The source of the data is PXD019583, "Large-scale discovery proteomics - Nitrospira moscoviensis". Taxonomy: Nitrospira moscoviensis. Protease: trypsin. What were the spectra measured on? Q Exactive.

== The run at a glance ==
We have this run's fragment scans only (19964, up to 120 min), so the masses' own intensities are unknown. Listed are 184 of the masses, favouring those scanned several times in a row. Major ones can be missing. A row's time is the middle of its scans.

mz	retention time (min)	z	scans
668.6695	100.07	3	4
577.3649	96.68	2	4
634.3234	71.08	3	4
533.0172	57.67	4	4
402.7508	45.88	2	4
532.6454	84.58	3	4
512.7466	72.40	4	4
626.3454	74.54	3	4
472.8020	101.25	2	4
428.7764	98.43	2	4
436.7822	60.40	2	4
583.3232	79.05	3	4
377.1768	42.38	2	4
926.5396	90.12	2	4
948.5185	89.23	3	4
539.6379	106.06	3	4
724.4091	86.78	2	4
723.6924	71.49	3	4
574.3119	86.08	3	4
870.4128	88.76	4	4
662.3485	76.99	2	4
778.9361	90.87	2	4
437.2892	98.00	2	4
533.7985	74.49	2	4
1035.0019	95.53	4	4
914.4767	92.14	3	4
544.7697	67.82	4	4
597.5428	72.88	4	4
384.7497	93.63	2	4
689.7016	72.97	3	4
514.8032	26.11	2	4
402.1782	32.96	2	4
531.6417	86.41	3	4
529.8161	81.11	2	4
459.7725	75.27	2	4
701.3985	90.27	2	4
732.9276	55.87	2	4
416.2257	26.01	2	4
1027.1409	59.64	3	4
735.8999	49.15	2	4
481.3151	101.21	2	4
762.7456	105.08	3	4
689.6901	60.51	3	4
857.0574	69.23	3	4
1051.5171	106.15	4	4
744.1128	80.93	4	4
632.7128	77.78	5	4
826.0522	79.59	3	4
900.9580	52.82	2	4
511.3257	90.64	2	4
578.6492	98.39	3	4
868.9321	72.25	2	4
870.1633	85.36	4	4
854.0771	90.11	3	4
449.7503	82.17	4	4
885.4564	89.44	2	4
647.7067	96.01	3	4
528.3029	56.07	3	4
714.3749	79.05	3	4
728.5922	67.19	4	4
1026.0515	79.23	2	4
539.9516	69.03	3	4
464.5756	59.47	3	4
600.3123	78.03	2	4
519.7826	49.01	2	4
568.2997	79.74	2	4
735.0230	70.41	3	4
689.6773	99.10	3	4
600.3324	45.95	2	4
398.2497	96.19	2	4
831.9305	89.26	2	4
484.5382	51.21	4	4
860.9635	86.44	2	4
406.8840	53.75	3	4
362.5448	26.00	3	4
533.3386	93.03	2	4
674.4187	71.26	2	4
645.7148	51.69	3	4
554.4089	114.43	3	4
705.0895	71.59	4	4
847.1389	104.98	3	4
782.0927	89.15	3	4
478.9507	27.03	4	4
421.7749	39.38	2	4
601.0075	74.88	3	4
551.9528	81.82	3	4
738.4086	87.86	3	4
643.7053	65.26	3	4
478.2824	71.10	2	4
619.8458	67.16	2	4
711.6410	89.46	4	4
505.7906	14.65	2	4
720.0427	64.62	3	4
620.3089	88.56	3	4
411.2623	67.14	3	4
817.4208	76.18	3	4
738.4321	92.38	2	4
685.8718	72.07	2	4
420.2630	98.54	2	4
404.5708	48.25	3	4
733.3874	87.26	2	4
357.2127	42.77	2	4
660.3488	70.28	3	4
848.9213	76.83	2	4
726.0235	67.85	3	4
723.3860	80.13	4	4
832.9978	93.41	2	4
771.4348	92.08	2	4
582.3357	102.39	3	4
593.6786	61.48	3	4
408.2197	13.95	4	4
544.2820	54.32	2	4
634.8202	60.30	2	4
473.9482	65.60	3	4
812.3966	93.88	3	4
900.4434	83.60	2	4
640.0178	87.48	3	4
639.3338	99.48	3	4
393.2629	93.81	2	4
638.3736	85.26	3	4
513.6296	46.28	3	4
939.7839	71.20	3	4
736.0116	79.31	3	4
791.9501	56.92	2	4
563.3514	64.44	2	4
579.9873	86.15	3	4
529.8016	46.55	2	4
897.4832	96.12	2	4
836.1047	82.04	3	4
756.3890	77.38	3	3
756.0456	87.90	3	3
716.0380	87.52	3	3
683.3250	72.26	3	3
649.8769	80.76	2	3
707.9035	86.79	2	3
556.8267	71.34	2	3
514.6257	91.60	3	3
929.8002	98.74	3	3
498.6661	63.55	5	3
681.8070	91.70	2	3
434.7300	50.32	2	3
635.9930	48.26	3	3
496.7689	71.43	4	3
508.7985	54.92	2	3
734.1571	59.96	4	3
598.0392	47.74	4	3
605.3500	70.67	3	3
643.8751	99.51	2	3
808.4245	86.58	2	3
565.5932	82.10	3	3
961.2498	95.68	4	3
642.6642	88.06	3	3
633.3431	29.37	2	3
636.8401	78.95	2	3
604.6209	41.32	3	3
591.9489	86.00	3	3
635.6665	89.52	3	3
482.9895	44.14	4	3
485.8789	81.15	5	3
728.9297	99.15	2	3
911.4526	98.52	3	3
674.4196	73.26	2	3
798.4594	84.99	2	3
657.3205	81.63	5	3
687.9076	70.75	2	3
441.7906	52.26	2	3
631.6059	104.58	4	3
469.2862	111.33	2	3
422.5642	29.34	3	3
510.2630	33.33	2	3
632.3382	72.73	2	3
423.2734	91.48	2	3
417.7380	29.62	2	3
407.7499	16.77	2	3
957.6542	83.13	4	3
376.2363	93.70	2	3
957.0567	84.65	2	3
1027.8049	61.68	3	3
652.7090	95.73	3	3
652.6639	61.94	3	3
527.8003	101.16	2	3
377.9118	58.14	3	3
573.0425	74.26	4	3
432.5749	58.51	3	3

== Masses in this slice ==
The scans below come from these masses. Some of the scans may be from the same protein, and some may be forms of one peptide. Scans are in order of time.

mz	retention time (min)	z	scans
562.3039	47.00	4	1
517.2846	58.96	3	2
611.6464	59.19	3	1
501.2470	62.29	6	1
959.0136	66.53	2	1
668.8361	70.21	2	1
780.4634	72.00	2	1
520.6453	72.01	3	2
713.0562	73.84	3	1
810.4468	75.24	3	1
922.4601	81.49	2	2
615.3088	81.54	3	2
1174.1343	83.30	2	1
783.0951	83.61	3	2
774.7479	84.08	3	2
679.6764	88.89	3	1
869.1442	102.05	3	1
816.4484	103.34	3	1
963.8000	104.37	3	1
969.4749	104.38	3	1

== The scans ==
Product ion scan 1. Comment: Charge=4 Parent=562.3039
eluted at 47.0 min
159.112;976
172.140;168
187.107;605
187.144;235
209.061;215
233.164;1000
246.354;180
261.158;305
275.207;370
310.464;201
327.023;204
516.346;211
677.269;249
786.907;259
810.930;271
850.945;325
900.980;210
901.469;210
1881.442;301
Possible sequences:
* FLSVVQEGRPNLQM(ox)DQIKK [90%]
Interpreted peaks:
275.207 → y2 +KK
516.346 → y4 +QI
786.907 → y13^2+
850.945 → y14^2+ +Q
261.158 → b2 +FL
233.164 → a2

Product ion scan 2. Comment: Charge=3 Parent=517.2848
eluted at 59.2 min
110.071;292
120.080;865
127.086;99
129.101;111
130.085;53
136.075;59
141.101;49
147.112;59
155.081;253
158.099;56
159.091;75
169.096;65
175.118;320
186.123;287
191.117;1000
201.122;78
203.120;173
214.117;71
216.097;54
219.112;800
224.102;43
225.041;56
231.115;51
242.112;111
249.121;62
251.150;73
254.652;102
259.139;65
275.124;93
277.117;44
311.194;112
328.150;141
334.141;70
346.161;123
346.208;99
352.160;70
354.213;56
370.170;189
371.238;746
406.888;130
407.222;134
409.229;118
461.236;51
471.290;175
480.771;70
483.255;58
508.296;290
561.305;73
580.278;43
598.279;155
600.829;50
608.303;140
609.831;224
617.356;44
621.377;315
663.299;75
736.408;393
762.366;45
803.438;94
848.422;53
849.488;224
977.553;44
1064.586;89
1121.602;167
Possible sequences:
* AFLPGSQIDLHPVR [99%]
Interpreted peaks:
175.118 → y1 +R
371.238 → y3 +PV
186.123 → y3^2+
508.296 → y4 +H
254.652 → y4^2+
621.377 → y5 +L
311.194 → y5^2+
736.408 → y6 +D
849.488 → y7 +I
977.553 → y8 +Q
1064.586 → y9 +S
1121.602 → y10 +G
561.305 → y10^2+
609.831 → y11^2+ +P
406.888 → y11^3+
219.112 → b2 +AF
354.213 → y3-17
600.829 → y11-18^2+
191.117 → a2
127.086 → internal PG-28
155.081 → internal PG
216.097 → internal SQ
224.102 → internal PGS-18
242.112 → internal PGS
251.150 → internal LH
370.170 → internal PGSQ
483.255 → internal PGSQI
598.279 → internal PGSQID
110.071 → imm H
120.080 → imm F
407.222 → y11^3+ 13C
Further peaks fit a co-eluting peptide: HHAPYGVFEGM(ox)TIFDAGAK (4+, m/z 516.74): y1 147.112, b2 275.124, b3 346.161, y4 346.208, y5 461.236, y6 608.303, b6 663.299, b7 762.366

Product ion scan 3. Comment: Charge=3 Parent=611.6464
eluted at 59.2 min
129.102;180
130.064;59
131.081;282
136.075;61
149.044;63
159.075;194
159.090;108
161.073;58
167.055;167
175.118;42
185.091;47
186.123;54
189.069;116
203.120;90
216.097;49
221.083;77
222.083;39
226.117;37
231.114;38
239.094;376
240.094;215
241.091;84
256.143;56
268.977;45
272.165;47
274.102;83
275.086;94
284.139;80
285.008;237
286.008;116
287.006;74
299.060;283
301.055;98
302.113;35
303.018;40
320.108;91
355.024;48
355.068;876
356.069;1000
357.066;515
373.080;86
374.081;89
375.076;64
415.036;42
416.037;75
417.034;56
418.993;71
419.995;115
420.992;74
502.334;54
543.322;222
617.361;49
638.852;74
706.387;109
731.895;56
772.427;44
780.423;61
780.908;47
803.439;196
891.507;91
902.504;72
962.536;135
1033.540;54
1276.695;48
Possible sequences:
* SADPWTNVAGKYPIGTR [99%]
Interpreted peaks:
175.118 → y1 +R
543.322 → y5
272.165 → y5^2+
706.387 → y6 +Y
891.507 → y8 +GK
962.536 → y9 +A
1276.695 → y12 +TNV
638.852 → y12^2+
731.895 → y13^2+ +W
780.423 → y14^2+ +P
159.075 → b2 +SA
274.102 → b3 +D
131.081 → a2
136.075 → imm Y
159.090 → imm W

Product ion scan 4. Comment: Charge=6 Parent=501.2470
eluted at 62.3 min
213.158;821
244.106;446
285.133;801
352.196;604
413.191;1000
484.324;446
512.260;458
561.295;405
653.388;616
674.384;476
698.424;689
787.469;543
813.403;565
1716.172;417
Possible sequences:
* FHQVFC(cam)ITHLPQVASQADHHLC(cam)VEK picked at isotope +1 [60%]
Interpreted peaks:
285.133 → b2 +FH
413.191 → b3 +Q
512.260 → b4 +V
352.196 → internal ITH

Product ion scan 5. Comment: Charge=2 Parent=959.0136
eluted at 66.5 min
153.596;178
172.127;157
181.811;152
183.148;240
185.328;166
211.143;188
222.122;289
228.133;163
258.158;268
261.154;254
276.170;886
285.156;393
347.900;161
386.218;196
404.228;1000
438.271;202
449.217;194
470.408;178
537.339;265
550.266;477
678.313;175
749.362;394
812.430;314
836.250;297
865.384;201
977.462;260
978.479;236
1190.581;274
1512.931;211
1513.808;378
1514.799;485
Possible sequences:
* FKQPILNVLDAQTGMNK [99%]
Interpreted peaks:
261.154 → y2 +NK
449.217 → y4 +GM
550.266 → y5 +T
678.313 → y6 +Q
749.362 → y7 +A
977.462 → y9 +LD
1190.581 → y11 +NV
1513.808 → y14 +PIL
276.170 → b2 +FK
404.228 → b3 +Q
812.430 → y15-18^2+
258.158 → b2-18
386.218 → b3-18
183.148 → internal PI-28
211.143 → internal PI
228.133 → internal LN
438.271 → internal PILN
537.339 → internal PILNV
1514.799 → y14 13C

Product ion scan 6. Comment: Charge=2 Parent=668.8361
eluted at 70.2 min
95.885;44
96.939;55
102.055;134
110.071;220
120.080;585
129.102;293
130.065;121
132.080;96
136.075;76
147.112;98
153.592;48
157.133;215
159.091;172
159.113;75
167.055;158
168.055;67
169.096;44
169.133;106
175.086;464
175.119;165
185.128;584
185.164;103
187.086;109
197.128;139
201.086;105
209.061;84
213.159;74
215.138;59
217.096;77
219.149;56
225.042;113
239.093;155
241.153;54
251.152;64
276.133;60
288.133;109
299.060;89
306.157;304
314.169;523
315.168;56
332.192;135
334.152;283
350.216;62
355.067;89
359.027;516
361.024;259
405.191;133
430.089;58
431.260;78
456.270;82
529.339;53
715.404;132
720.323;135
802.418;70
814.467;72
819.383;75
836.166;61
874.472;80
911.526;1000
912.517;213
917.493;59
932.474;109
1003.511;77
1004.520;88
Possible sequences:
* FWALVEC(cam)VNAK [99%]
Interpreted peaks:
147.112 → y1 +K
332.192 → y3 +NA
431.260 → y4 +V
720.323 → y6 +EC(cam)
819.383 → y7 +V
932.474 → y8 +L
1003.511 → y9 +A
334.152 → b2 +FW
405.191 → b3 +A
129.102 → y1-18
315.168 → y3-17
306.157 → a2
102.055 → imm E
120.080 → imm F
159.091 → imm W
1004.520 → y9 13C
Further peaks fit a co-eluting peptide: IAEIPVGEALIGR (2+, m/z 669.39): y1 175.119, b2 185.128, b3 314.169, y5 529.339, y7 715.404, y8 814.467, y9 911.526

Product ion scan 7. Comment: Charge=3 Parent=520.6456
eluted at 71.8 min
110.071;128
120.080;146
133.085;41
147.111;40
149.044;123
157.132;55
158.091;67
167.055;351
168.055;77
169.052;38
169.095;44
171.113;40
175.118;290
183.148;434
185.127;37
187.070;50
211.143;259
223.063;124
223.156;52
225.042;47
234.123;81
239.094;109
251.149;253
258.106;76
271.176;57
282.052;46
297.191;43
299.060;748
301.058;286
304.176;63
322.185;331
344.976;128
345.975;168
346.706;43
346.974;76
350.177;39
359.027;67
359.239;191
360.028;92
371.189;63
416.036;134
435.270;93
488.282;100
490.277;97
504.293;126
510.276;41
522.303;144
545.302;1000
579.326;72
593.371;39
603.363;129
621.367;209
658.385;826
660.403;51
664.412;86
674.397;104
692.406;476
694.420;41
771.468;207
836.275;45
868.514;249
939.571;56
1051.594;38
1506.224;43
Possible sequences:
* LHALSVAPLLGEAIR [99%]
Interpreted peaks:
175.118 → y1 +R
359.239 → y3 +AI
488.282 → y4 +E
545.302 → y5 +G
658.385 → y6 +L
771.468 → y7 +L
868.514 → y8 +P
251.149 → b2 +LH
322.185 → b3 +A
435.270 → b4 +L
522.303 → b5 +S
621.367 → b6 +V
692.406 → b7 +A
346.706 → b7^2+
158.091 → y1-17
271.176 → y2-17
304.176 → b3-18
504.293 → b5-18
603.363 → b6-18
674.397 → b7-18
223.156 → a2
593.371 → a6
664.412 → a7
157.132 → internal AL-28
169.095 → internal AP
171.113 → internal VA
183.148 → internal PL-28
185.127 → internal AL
187.070 → internal GE
211.143 → internal PL
258.106 → internal GEA
371.189 → internal LGEA
110.071 → imm H

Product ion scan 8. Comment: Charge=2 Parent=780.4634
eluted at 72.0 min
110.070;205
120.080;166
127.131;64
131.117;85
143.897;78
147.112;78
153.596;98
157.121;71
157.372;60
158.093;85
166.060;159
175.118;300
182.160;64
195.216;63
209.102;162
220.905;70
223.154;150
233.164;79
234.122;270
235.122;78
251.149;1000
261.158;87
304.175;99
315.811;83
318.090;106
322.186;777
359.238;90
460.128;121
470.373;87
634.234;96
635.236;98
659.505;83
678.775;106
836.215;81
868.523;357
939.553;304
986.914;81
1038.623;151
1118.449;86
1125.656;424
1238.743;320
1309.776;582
The same neutral mass as scan 7, in a different charge state and at about the same time. The peaks in common include that scan's b2, b3, y1, y3 and y8.
Possible sequences:
* LHALSVAPLLGEAIR [99%]
Interpreted peaks:
175.118 → y1 +R
359.238 → y3 +AI
868.523 → y8
939.553 → y9 +A
1038.623 → y10 +V
1125.656 → y11 +S
1238.743 → y12 +L
1309.776 → y13 +A
251.149 → b2 +LH
322.186 → b3 +A
158.093 → y1-17
304.175 → b3-18
223.154 → a2
209.102 → internal HA
110.070 → imm H

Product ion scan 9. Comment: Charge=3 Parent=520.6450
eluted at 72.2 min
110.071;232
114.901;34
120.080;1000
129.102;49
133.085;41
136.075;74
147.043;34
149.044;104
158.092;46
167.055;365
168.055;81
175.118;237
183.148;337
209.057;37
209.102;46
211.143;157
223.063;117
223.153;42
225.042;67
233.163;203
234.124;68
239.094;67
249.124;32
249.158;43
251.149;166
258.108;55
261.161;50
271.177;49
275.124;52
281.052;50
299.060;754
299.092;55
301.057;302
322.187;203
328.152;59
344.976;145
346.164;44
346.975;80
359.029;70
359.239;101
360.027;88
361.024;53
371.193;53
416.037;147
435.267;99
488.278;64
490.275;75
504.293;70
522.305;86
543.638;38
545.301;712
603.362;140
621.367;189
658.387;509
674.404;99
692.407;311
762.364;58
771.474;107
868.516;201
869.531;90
Same neutral mass as scan 8, at another charge and at about the same time. Shared peaks include that scan's b2, b3, y1, y3 and y8.
Possible sequences:
* LHALSVAPLLGEAIR [99%]
Interpreted peaks:
175.118 → y1 +R
359.239 → y3 +AI
488.278 → y4 +E
545.301 → y5 +G
658.387 → y6 +L
771.474 → y7 +L
868.516 → y8 +P
251.149 → b2 +LH
322.187 → b3 +A
435.267 → b4 +L
522.305 → b5 +S
621.367 → b6 +V
692.407 → b7 +A
158.092 → y1-17
271.177 → y2-17
504.293 → b5-18
603.362 → b6-18
674.404 → b7-18
223.153 → a2
183.148 → internal PL-28
209.102 → internal HA
211.143 → internal PL
258.108 → internal GEA
371.193 → internal LGEA
110.071 → imm H

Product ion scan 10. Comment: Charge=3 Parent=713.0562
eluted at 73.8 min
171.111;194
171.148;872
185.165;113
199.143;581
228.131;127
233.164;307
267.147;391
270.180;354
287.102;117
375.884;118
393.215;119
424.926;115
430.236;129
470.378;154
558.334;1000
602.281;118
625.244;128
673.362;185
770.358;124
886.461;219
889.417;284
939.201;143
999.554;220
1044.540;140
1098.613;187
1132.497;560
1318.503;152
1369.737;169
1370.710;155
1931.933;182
Possible sequences:
* VVAVGDQVEAAVLNVDPASRK [90%]
Interpreted peaks:
558.334 → y5
673.362 → y6 +D
999.554 → y9 +LNV
1098.613 → y10 +V
1369.737 → y13 +EAA
199.143 → b2 +VV
270.180 → b3 +A
171.148 → a2
171.111 → internal VA
228.131 → internal QV

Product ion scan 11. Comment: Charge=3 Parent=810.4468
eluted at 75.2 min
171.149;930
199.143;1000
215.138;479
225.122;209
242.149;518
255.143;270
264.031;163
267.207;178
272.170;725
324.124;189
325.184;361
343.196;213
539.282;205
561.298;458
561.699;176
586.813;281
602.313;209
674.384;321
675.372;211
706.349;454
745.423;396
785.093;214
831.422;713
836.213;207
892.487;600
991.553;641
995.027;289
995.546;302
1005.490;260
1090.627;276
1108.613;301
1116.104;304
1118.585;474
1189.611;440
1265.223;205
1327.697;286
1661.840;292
Possible sequences:
* VVLQTLLPTHHAIEAVTFGEPR picked at isotope +1 [90%]
Interpreted peaks:
272.170 → y2 +PR
706.349 → y6
1005.490 → y9 +EAV
1118.585 → y10 +I
1189.611 → y11 +A
1661.840 → y15
831.422 → y15^2+
995.027 → y18^2+ +TLL
199.143 → b2 +VV
255.143 → y2-17
171.149 → a2
215.138 → internal TL
242.149 → internal LQ
325.184 → internal LQT-18
343.196 → internal LQT

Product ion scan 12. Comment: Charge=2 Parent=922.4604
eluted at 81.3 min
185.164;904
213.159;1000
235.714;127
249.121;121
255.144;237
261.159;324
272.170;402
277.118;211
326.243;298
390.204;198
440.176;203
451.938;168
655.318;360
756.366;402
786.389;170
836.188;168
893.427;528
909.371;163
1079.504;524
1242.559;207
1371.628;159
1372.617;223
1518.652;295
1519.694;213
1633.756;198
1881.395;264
Possible sequences:
* VILFEYWHTGYYPR [99%]
Interpreted peaks:
272.170 → y2 +PR
655.318 → y5 +GYY
756.366 → y6 +T
893.427 → y7 +H
1079.504 → y8 +W
1242.559 → y9 +Y
213.159 → b2 +VI
326.243 → b3 +L
255.144 → y2-17
185.164 → a2
249.121 → internal FE-28
261.159 → internal LF
277.118 → internal FE
390.204 → internal LFE

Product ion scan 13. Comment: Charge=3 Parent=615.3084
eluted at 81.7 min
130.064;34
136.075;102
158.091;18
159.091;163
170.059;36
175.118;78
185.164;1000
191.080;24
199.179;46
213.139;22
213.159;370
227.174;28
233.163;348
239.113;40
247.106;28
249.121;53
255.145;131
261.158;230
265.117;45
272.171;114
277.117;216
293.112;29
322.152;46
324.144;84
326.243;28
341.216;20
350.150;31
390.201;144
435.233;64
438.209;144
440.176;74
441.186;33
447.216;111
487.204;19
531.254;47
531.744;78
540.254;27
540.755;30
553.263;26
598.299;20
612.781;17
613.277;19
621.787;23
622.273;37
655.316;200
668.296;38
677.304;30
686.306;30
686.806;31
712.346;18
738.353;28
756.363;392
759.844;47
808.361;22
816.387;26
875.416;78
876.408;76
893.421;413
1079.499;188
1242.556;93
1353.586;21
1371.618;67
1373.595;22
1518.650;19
Same neutral mass as scan 12, in a different charge state and at about the same time. Recurring here: that scan's b2, b3, y2, y5, y6, y7, y8 and y9.
Possible sequences:
* VILFEYWHTGYYPR [99%]
Interpreted peaks:
175.118 → y1 +R
272.171 → y2 +P
435.233 → y3 +Y
598.299 → y4 +Y
655.316 → y5 +G
756.363 → y6 +T
893.421 → y7 +H
447.216 → y7^2+
1079.499 → y8 +W
540.254 → y8^2+
1242.556 → y9 +Y
621.787 → y9^2+
686.306 → y10^2+ +E
759.844 → y11^2+ +F
816.387 → y12^2+ +L
213.159 → b2 +VI
326.243 → b3 +L
158.091 → y1-17
255.145 → y2-17
738.353 → y6-18
875.416 → y7-18
438.209 → y7-18^2+
531.254 → y8-18^2+
531.744 → y8-17^2+
612.781 → y9-18^2+
613.277 → y9-17^2+
1353.586 → y10-18
677.304 → y10-18^2+
185.164 → a2
199.179 → internal IL-28
227.174 → internal IL
233.163 → internal LF-28
239.113 → internal HT
249.121 → internal FE-28
261.158 → internal LF
265.117 → internal EY-28
277.117 → internal FE
293.112 → internal EY
322.152 → internal YW-28
324.144 → internal WH
350.150 → internal YW
390.201 → internal LFE
487.204 → internal YWH
553.263 → internal LFEY
136.075 → imm Y
159.091 → imm W
540.755 → y8^2+ 13C
686.806 → y10^2+ 13C

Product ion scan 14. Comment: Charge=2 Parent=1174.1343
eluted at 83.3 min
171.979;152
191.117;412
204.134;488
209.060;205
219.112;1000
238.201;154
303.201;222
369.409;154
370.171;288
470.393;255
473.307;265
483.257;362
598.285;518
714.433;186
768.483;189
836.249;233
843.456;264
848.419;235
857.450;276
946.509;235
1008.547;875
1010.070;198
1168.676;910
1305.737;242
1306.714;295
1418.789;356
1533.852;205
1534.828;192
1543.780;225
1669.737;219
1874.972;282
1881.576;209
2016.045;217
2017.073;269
Compared with scan 2, the neutral mass is about 797.42 Da heavier. Shared peaks include scan 2's b2. Moved by the same mass, divided by the ion's charge: scan 2's y3 to 1168.676 (y11 here), y4 to 1305.737 (y12 here), y5 to 1418.789 (y13 here), y6 to 1533.852 (y14 here), y11^2+ to 1008.547 (y19^2+ here).
Possible sequences:
* AFLPGSQIDLHPVRDLDGLVGK [90%]
Interpreted peaks:
204.134 → y2 +GK
303.201 → y3 +V
473.307 → y5 +GL
1168.676 → y11
1305.737 → y12 +H
1418.789 → y13 +L
1533.852 → y14 +D
1008.547 → y19^2+
219.112 → b2 +AF
1874.972 → b17
191.117 → a2
370.171 → internal PGSQ
483.257 → internal PGSQI
598.285 → internal PGSQID

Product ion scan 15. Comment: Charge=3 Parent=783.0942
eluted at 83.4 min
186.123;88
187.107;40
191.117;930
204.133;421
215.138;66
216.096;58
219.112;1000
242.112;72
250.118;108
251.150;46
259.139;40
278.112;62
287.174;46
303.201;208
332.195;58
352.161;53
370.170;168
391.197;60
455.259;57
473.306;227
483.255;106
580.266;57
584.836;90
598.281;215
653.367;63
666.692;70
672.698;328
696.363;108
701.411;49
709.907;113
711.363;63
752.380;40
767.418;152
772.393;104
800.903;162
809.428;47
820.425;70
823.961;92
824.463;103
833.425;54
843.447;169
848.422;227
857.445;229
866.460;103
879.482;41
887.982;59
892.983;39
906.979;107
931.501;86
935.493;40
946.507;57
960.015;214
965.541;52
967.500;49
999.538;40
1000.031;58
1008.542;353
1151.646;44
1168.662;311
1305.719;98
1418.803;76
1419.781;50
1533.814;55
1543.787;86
Same neutral mass as scan 14, in a different charge state and at about the same time. Recurring here: that scan's b2, y2, y3, y5, y11, y12, y13 and y19^2+.
Possible sequences:
* AFLPGSQIDLHPVRDLDGLVGK [99%]
Interpreted peaks:
204.133 → y2 +GK
303.201 → y3 +V
473.306 → y5 +GL
701.411 → y7 +LD
1168.662 → y11
584.836 → y11^2+
1305.719 → y12 +H
653.367 → y12^2+
1418.803 → y13 +L
709.907 → y13^2+
767.418 → y14^2+ +D
823.961 → y15^2+ +I
887.982 → y16^2+ +Q
931.501 → y17^2+ +S
960.015 → y18^2+ +G
1008.542 → y19^2+ +P
672.698 → y19^3+
219.112 → b2 +AF
332.195 → b3 +L
186.123 → y2-18
187.107 → y2-17
1151.646 → y11-17
879.482 → y16-17^2+
999.538 → y19-18^2+
1000.031 → y19-17^2+
191.117 → a2
216.096 → internal SQ
242.112 → internal PGS
251.150 → internal LH
370.170 → internal PGSQ
483.255 → internal PGSQI
598.281 → internal PGSQID
696.363 → internal PVRDLD
824.463 → y15^2+ 13C

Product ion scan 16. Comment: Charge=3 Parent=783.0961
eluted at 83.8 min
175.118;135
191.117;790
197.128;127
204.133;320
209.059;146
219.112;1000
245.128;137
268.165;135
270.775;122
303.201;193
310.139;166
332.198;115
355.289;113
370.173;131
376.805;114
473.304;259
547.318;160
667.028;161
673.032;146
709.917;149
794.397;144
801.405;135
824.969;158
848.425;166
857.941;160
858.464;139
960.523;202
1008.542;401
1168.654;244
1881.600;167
The same precursor as scan 15 and at about the same time. Recurring here: scan 15's b2, b3, y2, y3, y5, y11 and y19^2+.
Possible sequences:
* AFLPGSQIDLHPVRDLDGLVGK [90%]
Interpreted peaks:
204.133 → y2 +GK
303.201 → y3 +V
473.304 → y5 +GL
1168.654 → y11
1008.542 → y19^2+
219.112 → b2 +AF
332.198 → b3 +L
191.117 → a2
197.128 → internal PV
268.165 → internal LPG
370.173 → internal PGSQ

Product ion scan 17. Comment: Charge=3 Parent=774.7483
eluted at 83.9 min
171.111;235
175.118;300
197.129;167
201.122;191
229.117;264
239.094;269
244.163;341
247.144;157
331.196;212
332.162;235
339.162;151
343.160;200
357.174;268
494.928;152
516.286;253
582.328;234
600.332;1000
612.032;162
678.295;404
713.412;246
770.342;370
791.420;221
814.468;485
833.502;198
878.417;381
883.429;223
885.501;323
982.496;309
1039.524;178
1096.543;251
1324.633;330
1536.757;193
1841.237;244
Possible sequences:
* TGEPTHFIVGGLDLATLPTASPK [99%]
Interpreted peaks:
244.163 → y2 +PK
331.196 → y3 +S
600.332 → y6 +PTA
713.412 → y7 +L
814.468 → y8 +T
885.501 → y9 +A
770.342 → b7
883.429 → b8 +I
982.496 → b9 +V
1039.524 → b10 +G
1096.543 → b11 +G
1324.633 → b13 +LD
582.328 → y6-18
171.111 → internal GL
201.122 → internal LD-28
229.117 → internal LD
343.160 → internal GGLD
357.174 → internal PTAS

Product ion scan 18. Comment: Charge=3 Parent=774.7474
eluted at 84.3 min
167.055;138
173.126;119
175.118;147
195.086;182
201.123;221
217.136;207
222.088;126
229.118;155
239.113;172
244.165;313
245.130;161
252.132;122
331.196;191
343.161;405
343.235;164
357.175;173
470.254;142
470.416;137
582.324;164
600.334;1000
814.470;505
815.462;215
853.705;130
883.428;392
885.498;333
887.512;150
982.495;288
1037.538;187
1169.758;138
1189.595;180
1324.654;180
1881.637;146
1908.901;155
The same precursor as scan 17 and at about the same time. The peaks in common include scan 17's b8, b9, b13, y2, y3, y6, y8 and y9.
Possible sequences:
* TGEPTHFIVGGLDLATLPTASPK [90%]
Interpreted peaks:
244.165 → y2 +PK
331.196 → y3 +S
600.334 → y6 +PTA
814.470 → y8 +TL
885.498 → y9 +A
883.428 → b8
982.495 → b9 +V
1324.654 → b13
582.324 → y6-18
201.123 → internal LD-28
229.118 → internal LD
239.113 → internal TH
343.161 → internal GGLD
357.175 → internal PTAS

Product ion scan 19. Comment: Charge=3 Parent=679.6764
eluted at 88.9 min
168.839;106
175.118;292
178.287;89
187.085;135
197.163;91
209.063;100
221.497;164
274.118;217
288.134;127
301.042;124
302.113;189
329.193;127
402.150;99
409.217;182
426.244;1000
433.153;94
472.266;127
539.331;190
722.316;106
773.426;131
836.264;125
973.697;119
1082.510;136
Possible sequences:
* DWYKEPVQFASFIPPGR [90%]
Interpreted peaks:
175.118 → y1 +R
329.193 → y3 +PG
426.244 → y4 +P
539.331 → y5 +I
773.426 → y7 +SF
302.113 → b2 +DW
722.316 → b5 +YKE
409.217 → y4-17
288.134 → b4-18^2+
274.118 → a2

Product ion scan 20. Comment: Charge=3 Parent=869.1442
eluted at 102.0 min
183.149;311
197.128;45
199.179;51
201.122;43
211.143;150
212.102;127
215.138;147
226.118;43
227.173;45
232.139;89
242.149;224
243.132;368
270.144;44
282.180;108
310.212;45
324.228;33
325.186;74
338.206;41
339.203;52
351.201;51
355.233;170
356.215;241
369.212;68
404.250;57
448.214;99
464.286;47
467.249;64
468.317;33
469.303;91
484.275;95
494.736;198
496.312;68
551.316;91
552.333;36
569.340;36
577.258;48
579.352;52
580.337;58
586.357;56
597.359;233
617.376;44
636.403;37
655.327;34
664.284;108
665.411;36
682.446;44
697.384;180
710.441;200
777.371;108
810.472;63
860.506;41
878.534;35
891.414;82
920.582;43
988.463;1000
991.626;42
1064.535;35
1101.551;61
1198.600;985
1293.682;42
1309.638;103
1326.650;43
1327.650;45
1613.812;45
Possible sequences:
* IEILQLPLASSLQPIPNLSESEGR picked at isotope +1 [99%]
Interpreted peaks:
232.139 → y2 +GR
448.214 → y4 +SE
577.258 → y5 +E
664.284 → y6 +S
777.371 → y7 +L
891.414 → y8 +N
988.463 → y9 +P
494.736 → y9^2+
1101.551 → y10 +I
1198.600 → y11 +P
1326.650 → y12 +Q
1613.812 → y15 +SSL
243.132 → b2 +IE
356.215 → b3 +I
469.303 → b4 +L
597.359 → b5 +Q
710.441 → b6 +L
920.582 → b8 +PL
991.626 → b9 +A
1309.638 → y12-17
655.327 → y12-17^2+
338.206 → b3-18
579.352 → b5-18
580.337 → b5-17
215.138 → a2
682.446 → a6
183.149 → internal LP-28
199.179 → internal IL-28
201.122 → internal SL
211.143 → internal LP
212.102 → internal PN
226.118 → internal QP
227.173 → internal IL
242.149 → internal LQ
282.180 → internal PLA
324.228 → internal LPL
325.186 → internal IPN
339.203 → internal QLP
355.233 → internal ILQ
369.212 → internal PLAS
468.317 → internal ILQL
484.275 → internal EILQ
1327.650 → y12 13C

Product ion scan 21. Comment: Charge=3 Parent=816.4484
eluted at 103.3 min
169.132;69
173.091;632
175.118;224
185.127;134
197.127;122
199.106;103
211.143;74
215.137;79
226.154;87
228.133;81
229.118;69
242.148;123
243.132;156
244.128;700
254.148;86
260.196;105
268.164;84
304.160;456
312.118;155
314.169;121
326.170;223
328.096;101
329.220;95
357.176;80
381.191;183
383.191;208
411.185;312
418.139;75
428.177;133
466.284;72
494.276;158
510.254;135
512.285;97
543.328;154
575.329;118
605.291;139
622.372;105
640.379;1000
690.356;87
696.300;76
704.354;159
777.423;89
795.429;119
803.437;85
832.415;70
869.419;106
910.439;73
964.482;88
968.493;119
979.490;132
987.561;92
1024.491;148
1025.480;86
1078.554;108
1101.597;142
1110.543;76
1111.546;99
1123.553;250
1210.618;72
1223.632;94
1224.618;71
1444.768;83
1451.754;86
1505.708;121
Possible sequences:
* TAAIELADVDLAHFVAAVPPWIK [60%]
Interpreted peaks:
260.196 → y2 +IK
543.328 → y4 +PW
640.379 → y5 +P
173.091 → b2 +TA
244.128 → b3 +A
242.148 → internal VAA
268.164 → internal AVP
314.169 → internal AIE
381.191 → internal PPW
494.276 → internal PPWI

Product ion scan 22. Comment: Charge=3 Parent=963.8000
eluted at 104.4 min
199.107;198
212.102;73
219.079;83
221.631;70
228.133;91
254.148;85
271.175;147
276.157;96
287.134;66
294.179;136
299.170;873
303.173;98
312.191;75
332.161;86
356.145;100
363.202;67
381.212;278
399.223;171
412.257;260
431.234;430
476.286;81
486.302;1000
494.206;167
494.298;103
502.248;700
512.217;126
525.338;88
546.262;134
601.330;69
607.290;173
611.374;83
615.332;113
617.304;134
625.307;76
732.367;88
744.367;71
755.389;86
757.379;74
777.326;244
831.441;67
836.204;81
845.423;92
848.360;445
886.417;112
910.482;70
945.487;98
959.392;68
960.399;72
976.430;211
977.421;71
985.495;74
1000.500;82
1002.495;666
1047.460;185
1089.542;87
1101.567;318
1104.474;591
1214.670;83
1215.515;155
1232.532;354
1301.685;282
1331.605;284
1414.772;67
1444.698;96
Possible sequences:
* NALLLDDMIDTAGTIVQGAQAC(cam)ADQGAR picked at isotope +1 [99%]
Interpreted peaks:
303.173 → y3 +GAR
431.234 → y4 +Q
546.262 → y5 +D
617.304 → y6 +A
777.326 → y7 +C(cam)
848.360 → y8 +A
976.430 → y9 +Q
1047.460 → y10 +A
1104.474 → y11 +G
1232.532 → y12 +Q
1331.605 → y13 +V
299.170 → b3 +NAL
412.257 → b4 +L
525.338 → b5 +L
755.389 → b7 +DD
886.417 → b8 +M
1444.698 → b14
959.392 → y9-17
1215.515 → y12-17
271.175 → a3
228.133 → internal VQ
960.399 → y9-17 13C

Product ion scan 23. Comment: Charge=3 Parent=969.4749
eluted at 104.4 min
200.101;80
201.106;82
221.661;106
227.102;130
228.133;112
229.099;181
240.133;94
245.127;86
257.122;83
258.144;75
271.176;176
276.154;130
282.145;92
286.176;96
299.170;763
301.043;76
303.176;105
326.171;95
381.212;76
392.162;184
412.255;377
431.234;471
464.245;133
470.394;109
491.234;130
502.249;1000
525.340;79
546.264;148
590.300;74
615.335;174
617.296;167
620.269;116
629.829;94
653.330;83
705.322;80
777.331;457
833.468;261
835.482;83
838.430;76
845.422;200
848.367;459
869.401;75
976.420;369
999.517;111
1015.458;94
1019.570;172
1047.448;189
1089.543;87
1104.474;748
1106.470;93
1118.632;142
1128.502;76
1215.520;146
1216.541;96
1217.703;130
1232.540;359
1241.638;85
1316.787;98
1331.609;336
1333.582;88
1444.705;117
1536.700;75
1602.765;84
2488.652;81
Possible sequences:
* NALLLDDM(ox)IDTAGTIVQGAQAC(cam)ADQGAR picked at isotope +2 [90%]
Interpreted peaks:
303.176 → y3 +GAR
431.234 → y4 +Q
546.264 → y5 +D
617.296 → y6 +A
777.331 → y7 +C(cam)
848.367 → y8 +A
976.420 → y9 +Q
1047.448 → y10 +A
1104.474 → y11 +G
1232.540 → y12 +Q
1331.609 → y13 +V
1444.705 → y14 +I
1602.765 → y16 +GT
299.170 → b3 +NAL
412.255 → b4 +L
525.340 → b5 +L
1215.520 → y12-17
282.145 → b3-17
838.430 → b8-64
271.176 → a3
200.101 → internal AQ
228.133 → internal VQ
257.122 → internal QGA

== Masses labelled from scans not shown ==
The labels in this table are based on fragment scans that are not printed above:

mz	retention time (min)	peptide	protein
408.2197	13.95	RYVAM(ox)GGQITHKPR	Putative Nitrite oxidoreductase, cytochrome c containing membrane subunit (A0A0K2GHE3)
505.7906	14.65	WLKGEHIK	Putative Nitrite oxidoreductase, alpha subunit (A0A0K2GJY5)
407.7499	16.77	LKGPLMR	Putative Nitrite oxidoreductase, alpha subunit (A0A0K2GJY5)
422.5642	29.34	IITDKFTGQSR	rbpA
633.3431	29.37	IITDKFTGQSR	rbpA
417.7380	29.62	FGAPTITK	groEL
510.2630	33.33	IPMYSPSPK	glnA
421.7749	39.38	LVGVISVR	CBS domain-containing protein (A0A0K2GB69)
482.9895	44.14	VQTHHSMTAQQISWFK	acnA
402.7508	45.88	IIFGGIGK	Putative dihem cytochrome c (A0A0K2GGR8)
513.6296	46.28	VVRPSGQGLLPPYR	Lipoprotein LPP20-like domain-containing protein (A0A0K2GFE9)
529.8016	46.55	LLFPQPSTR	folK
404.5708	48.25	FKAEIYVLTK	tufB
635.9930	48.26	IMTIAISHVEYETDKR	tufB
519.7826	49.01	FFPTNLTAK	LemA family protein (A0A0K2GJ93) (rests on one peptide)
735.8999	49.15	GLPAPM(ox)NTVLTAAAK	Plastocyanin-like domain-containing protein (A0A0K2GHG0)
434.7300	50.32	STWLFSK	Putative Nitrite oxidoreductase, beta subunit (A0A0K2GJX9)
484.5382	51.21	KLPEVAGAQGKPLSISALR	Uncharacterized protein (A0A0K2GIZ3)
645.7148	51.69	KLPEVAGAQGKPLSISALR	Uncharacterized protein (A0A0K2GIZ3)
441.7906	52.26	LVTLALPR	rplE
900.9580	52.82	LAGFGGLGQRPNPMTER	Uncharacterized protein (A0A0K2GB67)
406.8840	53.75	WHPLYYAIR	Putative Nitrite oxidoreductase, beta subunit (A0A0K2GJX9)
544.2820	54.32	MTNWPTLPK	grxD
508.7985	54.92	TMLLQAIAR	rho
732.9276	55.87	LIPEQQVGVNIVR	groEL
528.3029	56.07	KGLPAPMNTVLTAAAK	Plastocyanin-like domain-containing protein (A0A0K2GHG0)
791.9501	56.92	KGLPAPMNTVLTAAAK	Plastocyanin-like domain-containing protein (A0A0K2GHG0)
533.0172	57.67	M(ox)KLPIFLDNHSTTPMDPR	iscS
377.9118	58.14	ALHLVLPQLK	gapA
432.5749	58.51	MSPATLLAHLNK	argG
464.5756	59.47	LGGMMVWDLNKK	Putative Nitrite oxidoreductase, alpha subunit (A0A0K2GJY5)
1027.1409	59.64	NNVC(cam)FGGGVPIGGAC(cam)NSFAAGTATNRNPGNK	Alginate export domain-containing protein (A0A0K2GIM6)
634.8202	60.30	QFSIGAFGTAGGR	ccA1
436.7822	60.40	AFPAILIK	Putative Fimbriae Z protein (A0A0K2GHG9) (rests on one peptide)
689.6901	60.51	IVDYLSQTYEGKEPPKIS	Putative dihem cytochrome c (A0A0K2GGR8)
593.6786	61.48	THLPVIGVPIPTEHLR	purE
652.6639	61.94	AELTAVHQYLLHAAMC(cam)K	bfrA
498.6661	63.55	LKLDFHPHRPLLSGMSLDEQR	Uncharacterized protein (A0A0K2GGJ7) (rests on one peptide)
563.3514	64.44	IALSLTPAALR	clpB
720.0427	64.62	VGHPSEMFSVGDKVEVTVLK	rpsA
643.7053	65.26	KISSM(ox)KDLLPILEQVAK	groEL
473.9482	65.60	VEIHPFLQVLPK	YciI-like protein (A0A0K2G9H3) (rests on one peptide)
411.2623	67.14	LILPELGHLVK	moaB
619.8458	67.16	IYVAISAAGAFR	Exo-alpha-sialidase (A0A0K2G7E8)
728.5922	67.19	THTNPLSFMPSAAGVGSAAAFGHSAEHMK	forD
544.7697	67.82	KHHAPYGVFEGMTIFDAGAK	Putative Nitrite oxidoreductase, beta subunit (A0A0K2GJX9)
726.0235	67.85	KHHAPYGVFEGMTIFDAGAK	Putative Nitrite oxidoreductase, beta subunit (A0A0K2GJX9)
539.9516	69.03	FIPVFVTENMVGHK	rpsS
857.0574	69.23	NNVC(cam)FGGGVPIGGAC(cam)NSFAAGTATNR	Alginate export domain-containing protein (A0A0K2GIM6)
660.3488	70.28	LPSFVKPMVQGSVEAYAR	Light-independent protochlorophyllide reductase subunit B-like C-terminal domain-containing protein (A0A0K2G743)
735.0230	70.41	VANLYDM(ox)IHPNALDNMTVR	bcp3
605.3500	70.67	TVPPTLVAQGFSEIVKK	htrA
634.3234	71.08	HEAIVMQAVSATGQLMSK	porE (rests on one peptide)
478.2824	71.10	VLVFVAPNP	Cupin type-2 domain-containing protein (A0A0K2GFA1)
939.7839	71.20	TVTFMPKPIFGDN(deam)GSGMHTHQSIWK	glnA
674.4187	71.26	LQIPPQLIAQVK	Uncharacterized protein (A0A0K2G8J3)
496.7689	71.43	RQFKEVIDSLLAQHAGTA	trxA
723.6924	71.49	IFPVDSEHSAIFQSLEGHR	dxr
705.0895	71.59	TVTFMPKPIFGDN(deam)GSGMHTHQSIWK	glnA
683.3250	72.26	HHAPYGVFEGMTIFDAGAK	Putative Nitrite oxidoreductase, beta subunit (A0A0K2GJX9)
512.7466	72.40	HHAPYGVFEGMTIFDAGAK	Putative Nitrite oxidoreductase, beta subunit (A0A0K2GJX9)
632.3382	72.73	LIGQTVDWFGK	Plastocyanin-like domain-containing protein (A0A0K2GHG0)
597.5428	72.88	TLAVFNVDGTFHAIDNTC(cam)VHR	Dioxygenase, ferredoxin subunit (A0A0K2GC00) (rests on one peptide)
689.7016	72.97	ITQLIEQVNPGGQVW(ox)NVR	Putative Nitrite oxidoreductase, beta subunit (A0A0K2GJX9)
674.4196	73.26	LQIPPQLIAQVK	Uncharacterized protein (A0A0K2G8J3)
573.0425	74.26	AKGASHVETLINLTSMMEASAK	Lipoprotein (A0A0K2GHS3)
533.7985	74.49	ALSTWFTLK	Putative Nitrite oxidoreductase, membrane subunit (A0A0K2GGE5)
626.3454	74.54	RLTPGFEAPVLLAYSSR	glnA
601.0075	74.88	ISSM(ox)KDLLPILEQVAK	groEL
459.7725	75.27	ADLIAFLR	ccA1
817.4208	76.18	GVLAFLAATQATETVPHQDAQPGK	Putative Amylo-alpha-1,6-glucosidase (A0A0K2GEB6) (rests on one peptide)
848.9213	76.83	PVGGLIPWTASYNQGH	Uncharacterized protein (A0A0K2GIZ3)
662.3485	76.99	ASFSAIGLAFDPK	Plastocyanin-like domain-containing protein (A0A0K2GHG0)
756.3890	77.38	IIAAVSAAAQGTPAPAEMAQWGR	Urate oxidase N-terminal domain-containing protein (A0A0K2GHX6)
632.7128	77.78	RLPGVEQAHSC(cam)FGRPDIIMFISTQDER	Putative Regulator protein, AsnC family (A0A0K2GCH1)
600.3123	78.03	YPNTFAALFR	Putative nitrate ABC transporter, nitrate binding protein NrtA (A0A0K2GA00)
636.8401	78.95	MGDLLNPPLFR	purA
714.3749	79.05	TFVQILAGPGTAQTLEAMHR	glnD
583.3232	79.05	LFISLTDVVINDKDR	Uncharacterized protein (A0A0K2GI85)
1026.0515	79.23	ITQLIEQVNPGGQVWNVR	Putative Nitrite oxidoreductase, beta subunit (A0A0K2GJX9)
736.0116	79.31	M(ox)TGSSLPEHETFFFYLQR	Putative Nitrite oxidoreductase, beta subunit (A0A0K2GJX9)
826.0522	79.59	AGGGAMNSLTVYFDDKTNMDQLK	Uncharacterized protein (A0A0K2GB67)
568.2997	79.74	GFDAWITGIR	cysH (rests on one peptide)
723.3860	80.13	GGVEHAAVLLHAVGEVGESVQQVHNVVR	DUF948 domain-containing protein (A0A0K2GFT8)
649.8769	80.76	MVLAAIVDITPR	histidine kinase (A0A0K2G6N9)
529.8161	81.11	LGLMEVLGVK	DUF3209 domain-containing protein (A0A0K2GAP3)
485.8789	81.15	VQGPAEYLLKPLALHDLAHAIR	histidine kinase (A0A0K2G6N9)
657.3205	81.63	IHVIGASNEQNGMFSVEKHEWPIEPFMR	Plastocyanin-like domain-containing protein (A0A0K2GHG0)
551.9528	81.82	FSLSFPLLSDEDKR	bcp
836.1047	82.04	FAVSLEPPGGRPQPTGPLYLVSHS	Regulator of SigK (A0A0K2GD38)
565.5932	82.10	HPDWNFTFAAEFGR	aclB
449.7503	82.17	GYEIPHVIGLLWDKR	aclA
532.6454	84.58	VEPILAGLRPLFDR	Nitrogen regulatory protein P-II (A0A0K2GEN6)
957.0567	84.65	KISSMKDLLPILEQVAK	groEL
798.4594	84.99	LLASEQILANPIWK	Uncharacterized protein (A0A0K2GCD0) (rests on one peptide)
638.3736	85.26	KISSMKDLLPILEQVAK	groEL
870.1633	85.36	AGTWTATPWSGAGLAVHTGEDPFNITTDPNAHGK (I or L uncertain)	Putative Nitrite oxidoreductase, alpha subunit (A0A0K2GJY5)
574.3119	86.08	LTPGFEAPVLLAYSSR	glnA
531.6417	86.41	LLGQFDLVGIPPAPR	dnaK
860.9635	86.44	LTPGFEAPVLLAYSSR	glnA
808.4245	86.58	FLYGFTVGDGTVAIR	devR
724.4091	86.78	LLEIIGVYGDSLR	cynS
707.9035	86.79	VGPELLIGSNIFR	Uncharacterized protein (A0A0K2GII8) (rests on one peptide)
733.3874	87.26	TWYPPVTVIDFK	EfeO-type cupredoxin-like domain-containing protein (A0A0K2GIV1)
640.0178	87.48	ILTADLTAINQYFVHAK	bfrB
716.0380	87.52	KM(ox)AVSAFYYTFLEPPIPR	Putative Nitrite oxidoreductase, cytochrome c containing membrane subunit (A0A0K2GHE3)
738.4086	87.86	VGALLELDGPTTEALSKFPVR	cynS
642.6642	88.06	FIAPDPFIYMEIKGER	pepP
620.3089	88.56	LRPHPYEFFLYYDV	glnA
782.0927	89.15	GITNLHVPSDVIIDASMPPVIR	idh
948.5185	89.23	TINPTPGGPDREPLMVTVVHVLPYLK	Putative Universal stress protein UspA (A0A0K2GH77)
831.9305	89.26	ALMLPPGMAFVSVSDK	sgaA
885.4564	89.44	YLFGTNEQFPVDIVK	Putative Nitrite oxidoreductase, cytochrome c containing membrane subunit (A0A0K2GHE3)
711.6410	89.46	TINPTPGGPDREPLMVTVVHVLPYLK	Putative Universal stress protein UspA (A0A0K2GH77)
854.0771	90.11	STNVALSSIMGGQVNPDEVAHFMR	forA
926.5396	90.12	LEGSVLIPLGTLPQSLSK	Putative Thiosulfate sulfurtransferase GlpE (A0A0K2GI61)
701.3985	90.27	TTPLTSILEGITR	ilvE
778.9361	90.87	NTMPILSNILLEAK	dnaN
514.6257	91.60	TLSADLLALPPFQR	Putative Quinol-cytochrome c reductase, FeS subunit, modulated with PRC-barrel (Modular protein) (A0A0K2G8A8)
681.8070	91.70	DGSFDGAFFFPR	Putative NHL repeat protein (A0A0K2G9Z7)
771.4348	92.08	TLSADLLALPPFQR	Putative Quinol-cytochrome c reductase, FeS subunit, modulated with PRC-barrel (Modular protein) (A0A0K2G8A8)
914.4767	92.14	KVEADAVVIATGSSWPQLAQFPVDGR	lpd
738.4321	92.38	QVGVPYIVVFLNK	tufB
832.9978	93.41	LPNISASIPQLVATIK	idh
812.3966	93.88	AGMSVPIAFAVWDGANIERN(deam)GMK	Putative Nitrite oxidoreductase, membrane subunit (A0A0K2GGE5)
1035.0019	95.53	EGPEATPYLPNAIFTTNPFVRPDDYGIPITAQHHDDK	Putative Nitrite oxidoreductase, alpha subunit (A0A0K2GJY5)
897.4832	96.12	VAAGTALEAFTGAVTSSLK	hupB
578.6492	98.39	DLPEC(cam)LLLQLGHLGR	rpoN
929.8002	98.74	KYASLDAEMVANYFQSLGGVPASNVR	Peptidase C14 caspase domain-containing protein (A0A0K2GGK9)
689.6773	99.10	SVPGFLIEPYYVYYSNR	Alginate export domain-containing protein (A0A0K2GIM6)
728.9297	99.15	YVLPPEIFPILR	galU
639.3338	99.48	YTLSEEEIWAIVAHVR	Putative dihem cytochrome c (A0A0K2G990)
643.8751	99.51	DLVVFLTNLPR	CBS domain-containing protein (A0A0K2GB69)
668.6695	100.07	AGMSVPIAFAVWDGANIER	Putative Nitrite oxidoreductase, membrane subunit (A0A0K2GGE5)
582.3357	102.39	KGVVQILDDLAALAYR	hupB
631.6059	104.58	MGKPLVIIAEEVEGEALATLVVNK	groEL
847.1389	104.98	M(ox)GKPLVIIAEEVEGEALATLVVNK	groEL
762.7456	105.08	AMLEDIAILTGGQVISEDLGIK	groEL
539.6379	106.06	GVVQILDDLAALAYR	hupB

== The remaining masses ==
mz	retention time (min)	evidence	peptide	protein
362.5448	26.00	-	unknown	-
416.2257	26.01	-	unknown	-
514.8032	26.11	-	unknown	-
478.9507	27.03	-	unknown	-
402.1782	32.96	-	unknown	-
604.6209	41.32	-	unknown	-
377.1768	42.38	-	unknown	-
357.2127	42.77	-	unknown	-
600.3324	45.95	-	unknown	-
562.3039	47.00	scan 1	FLSVVQEGRPNLQM(ox)DQIKK	Putative Signal peptide peptidase SppA (A0A0K2GFI8)
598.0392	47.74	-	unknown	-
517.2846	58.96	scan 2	AFLPGSQIDLHPVR	rpsA
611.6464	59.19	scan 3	SADPWTNVAGKYPIGTR	rpsA
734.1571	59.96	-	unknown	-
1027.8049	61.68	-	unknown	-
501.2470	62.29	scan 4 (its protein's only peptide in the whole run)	FHQVFC(cam)ITHLPQVASQADHHLC(cam)VEK picked at isotope +1 (uncertain)	recN, if the peptide is right (rests on one peptide)
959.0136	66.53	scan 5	FKQPILNVLDAQTGMNK	Putative monohem cytochrome c (A0A0K2GGE8)
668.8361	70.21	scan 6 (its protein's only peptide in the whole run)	FWALVEC(cam)VNAK	pmtA (rests on one peptide)
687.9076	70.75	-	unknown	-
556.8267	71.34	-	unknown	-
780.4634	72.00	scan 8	LHALSVAPLLGEAIR	prsA
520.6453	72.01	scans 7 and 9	LHALSVAPLLGEAIR	prsA
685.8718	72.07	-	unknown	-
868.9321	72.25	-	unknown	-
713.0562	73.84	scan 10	VVAVGDQVEAAVLNVDPASRK	rpsA
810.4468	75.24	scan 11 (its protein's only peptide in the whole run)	VVLQTLLPTHHAIEAVTFGEPR picked at isotope +1	priA (rests on one peptide)
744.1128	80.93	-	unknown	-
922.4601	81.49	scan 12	VILFEYWHTGYYPR	Putative monohem cytochrome c (A0A0K2GGE8)
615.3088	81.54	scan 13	VILFEYWHTGYYPR	Putative monohem cytochrome c (A0A0K2GGE8)
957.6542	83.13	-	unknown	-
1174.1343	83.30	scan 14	AFLPGSQIDLHPVRDLDGLVGK	rpsA
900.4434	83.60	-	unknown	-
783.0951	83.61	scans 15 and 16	AFLPGSQIDLHPVRDLDGLVGK	rpsA
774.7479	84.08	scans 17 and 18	TGEPTHFIVGGLDLATLPTASPK	Uncharacterized protein (A0A0K2GIT5)
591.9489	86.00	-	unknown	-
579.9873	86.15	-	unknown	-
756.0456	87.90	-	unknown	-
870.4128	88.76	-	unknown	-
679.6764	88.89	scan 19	DWYKEPVQFASFIPPGR	Uncharacterized protein (A0A0K2GIT5)
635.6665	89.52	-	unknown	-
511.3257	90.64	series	probably an ethoxylated polymer, in a series 44.026 Da apart in neutral mass	-
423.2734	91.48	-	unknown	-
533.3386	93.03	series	probably an ethoxylated polymer, in a series 44.026 Da apart in neutral mass	-
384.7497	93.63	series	probably an ethoxylated polymer, in a series 44.026 Da apart in neutral mass	-
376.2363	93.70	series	probably an ethoxylated polymer, in a series 44.026 Da apart in neutral mass	-
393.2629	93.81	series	probably an ethoxylated polymer, in a series 44.026 Da apart in neutral mass	-
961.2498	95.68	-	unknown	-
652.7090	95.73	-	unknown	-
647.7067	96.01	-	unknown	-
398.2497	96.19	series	probably an ethoxylated polymer, in a series 44.026 Da apart in neutral mass	-
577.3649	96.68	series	probably an ethoxylated polymer, in a series 44.026 Da apart in neutral mass	-
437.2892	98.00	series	probably an ethoxylated polymer, in a series 44.026 Da apart in neutral mass	-
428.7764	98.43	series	probably an ethoxylated polymer, in a series 44.026 Da apart in neutral mass	-
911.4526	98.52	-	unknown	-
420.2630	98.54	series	probably an ethoxylated polymer, in a series 44.026 Da apart in neutral mass	-
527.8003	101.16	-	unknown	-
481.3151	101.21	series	probably an ethoxylated polymer, in a series 44.026 Da apart in neutral mass	-
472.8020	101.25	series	probably an ethoxylated polymer, in a series 44.026 Da apart in neutral mass	-
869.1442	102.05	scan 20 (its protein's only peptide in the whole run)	IEILQLPLASSLQPIPNLSESEGR picked at isotope +1	Putative Outer membrane lipoprotein Slp (A0A0K2G8S3) (rests on one peptide)
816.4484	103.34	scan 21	TAAIELADVDLAHFVAAVPPWIK (uncertain)	Uncharacterized protein (A0A0K2GIT5), if the peptide is right
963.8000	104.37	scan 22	NALLLDDMIDTAGTIVQGAQAC(cam)ADQGAR picked at isotope +1	prsA
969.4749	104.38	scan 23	NALLLDDM(ox)IDTAGTIVQGAQAC(cam)ADQGAR picked at isotope +2	prsA
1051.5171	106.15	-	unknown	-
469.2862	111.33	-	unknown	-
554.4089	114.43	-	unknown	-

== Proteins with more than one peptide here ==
- Scans 2, 3, 10, 14, 15 and 16: 4 peptides of Small ribosomal subunit protein bS1 (rpsA, A0A0K2G782). These scans cover residues 137-158, 271-287 and 329-349 of its 569 residues.
- Scans 5, 12 and 13: 2 peptides of Putative monohem cytochrome c (NITMOv2_3641, A0A0K2GGE8). These scans cover residues 123-139 and 329-342 of its 345 residues.
- Scans 7, 8, 9, 22 and 23: 2 peptides of Ribose-phosphate pyrophosphokinase (prsA, A0A0K2G8Y7). These scans cover residues 214-241 and 286-300 of its 313 residues.
- Scans 17, 18 and 19: 2 peptides of Uncharacterized protein (NITMOv2_4145, A0A0K2GIT5). These scans cover residues 279-295 and 341-363 of its 458 residues. Scan 21 may belong here too.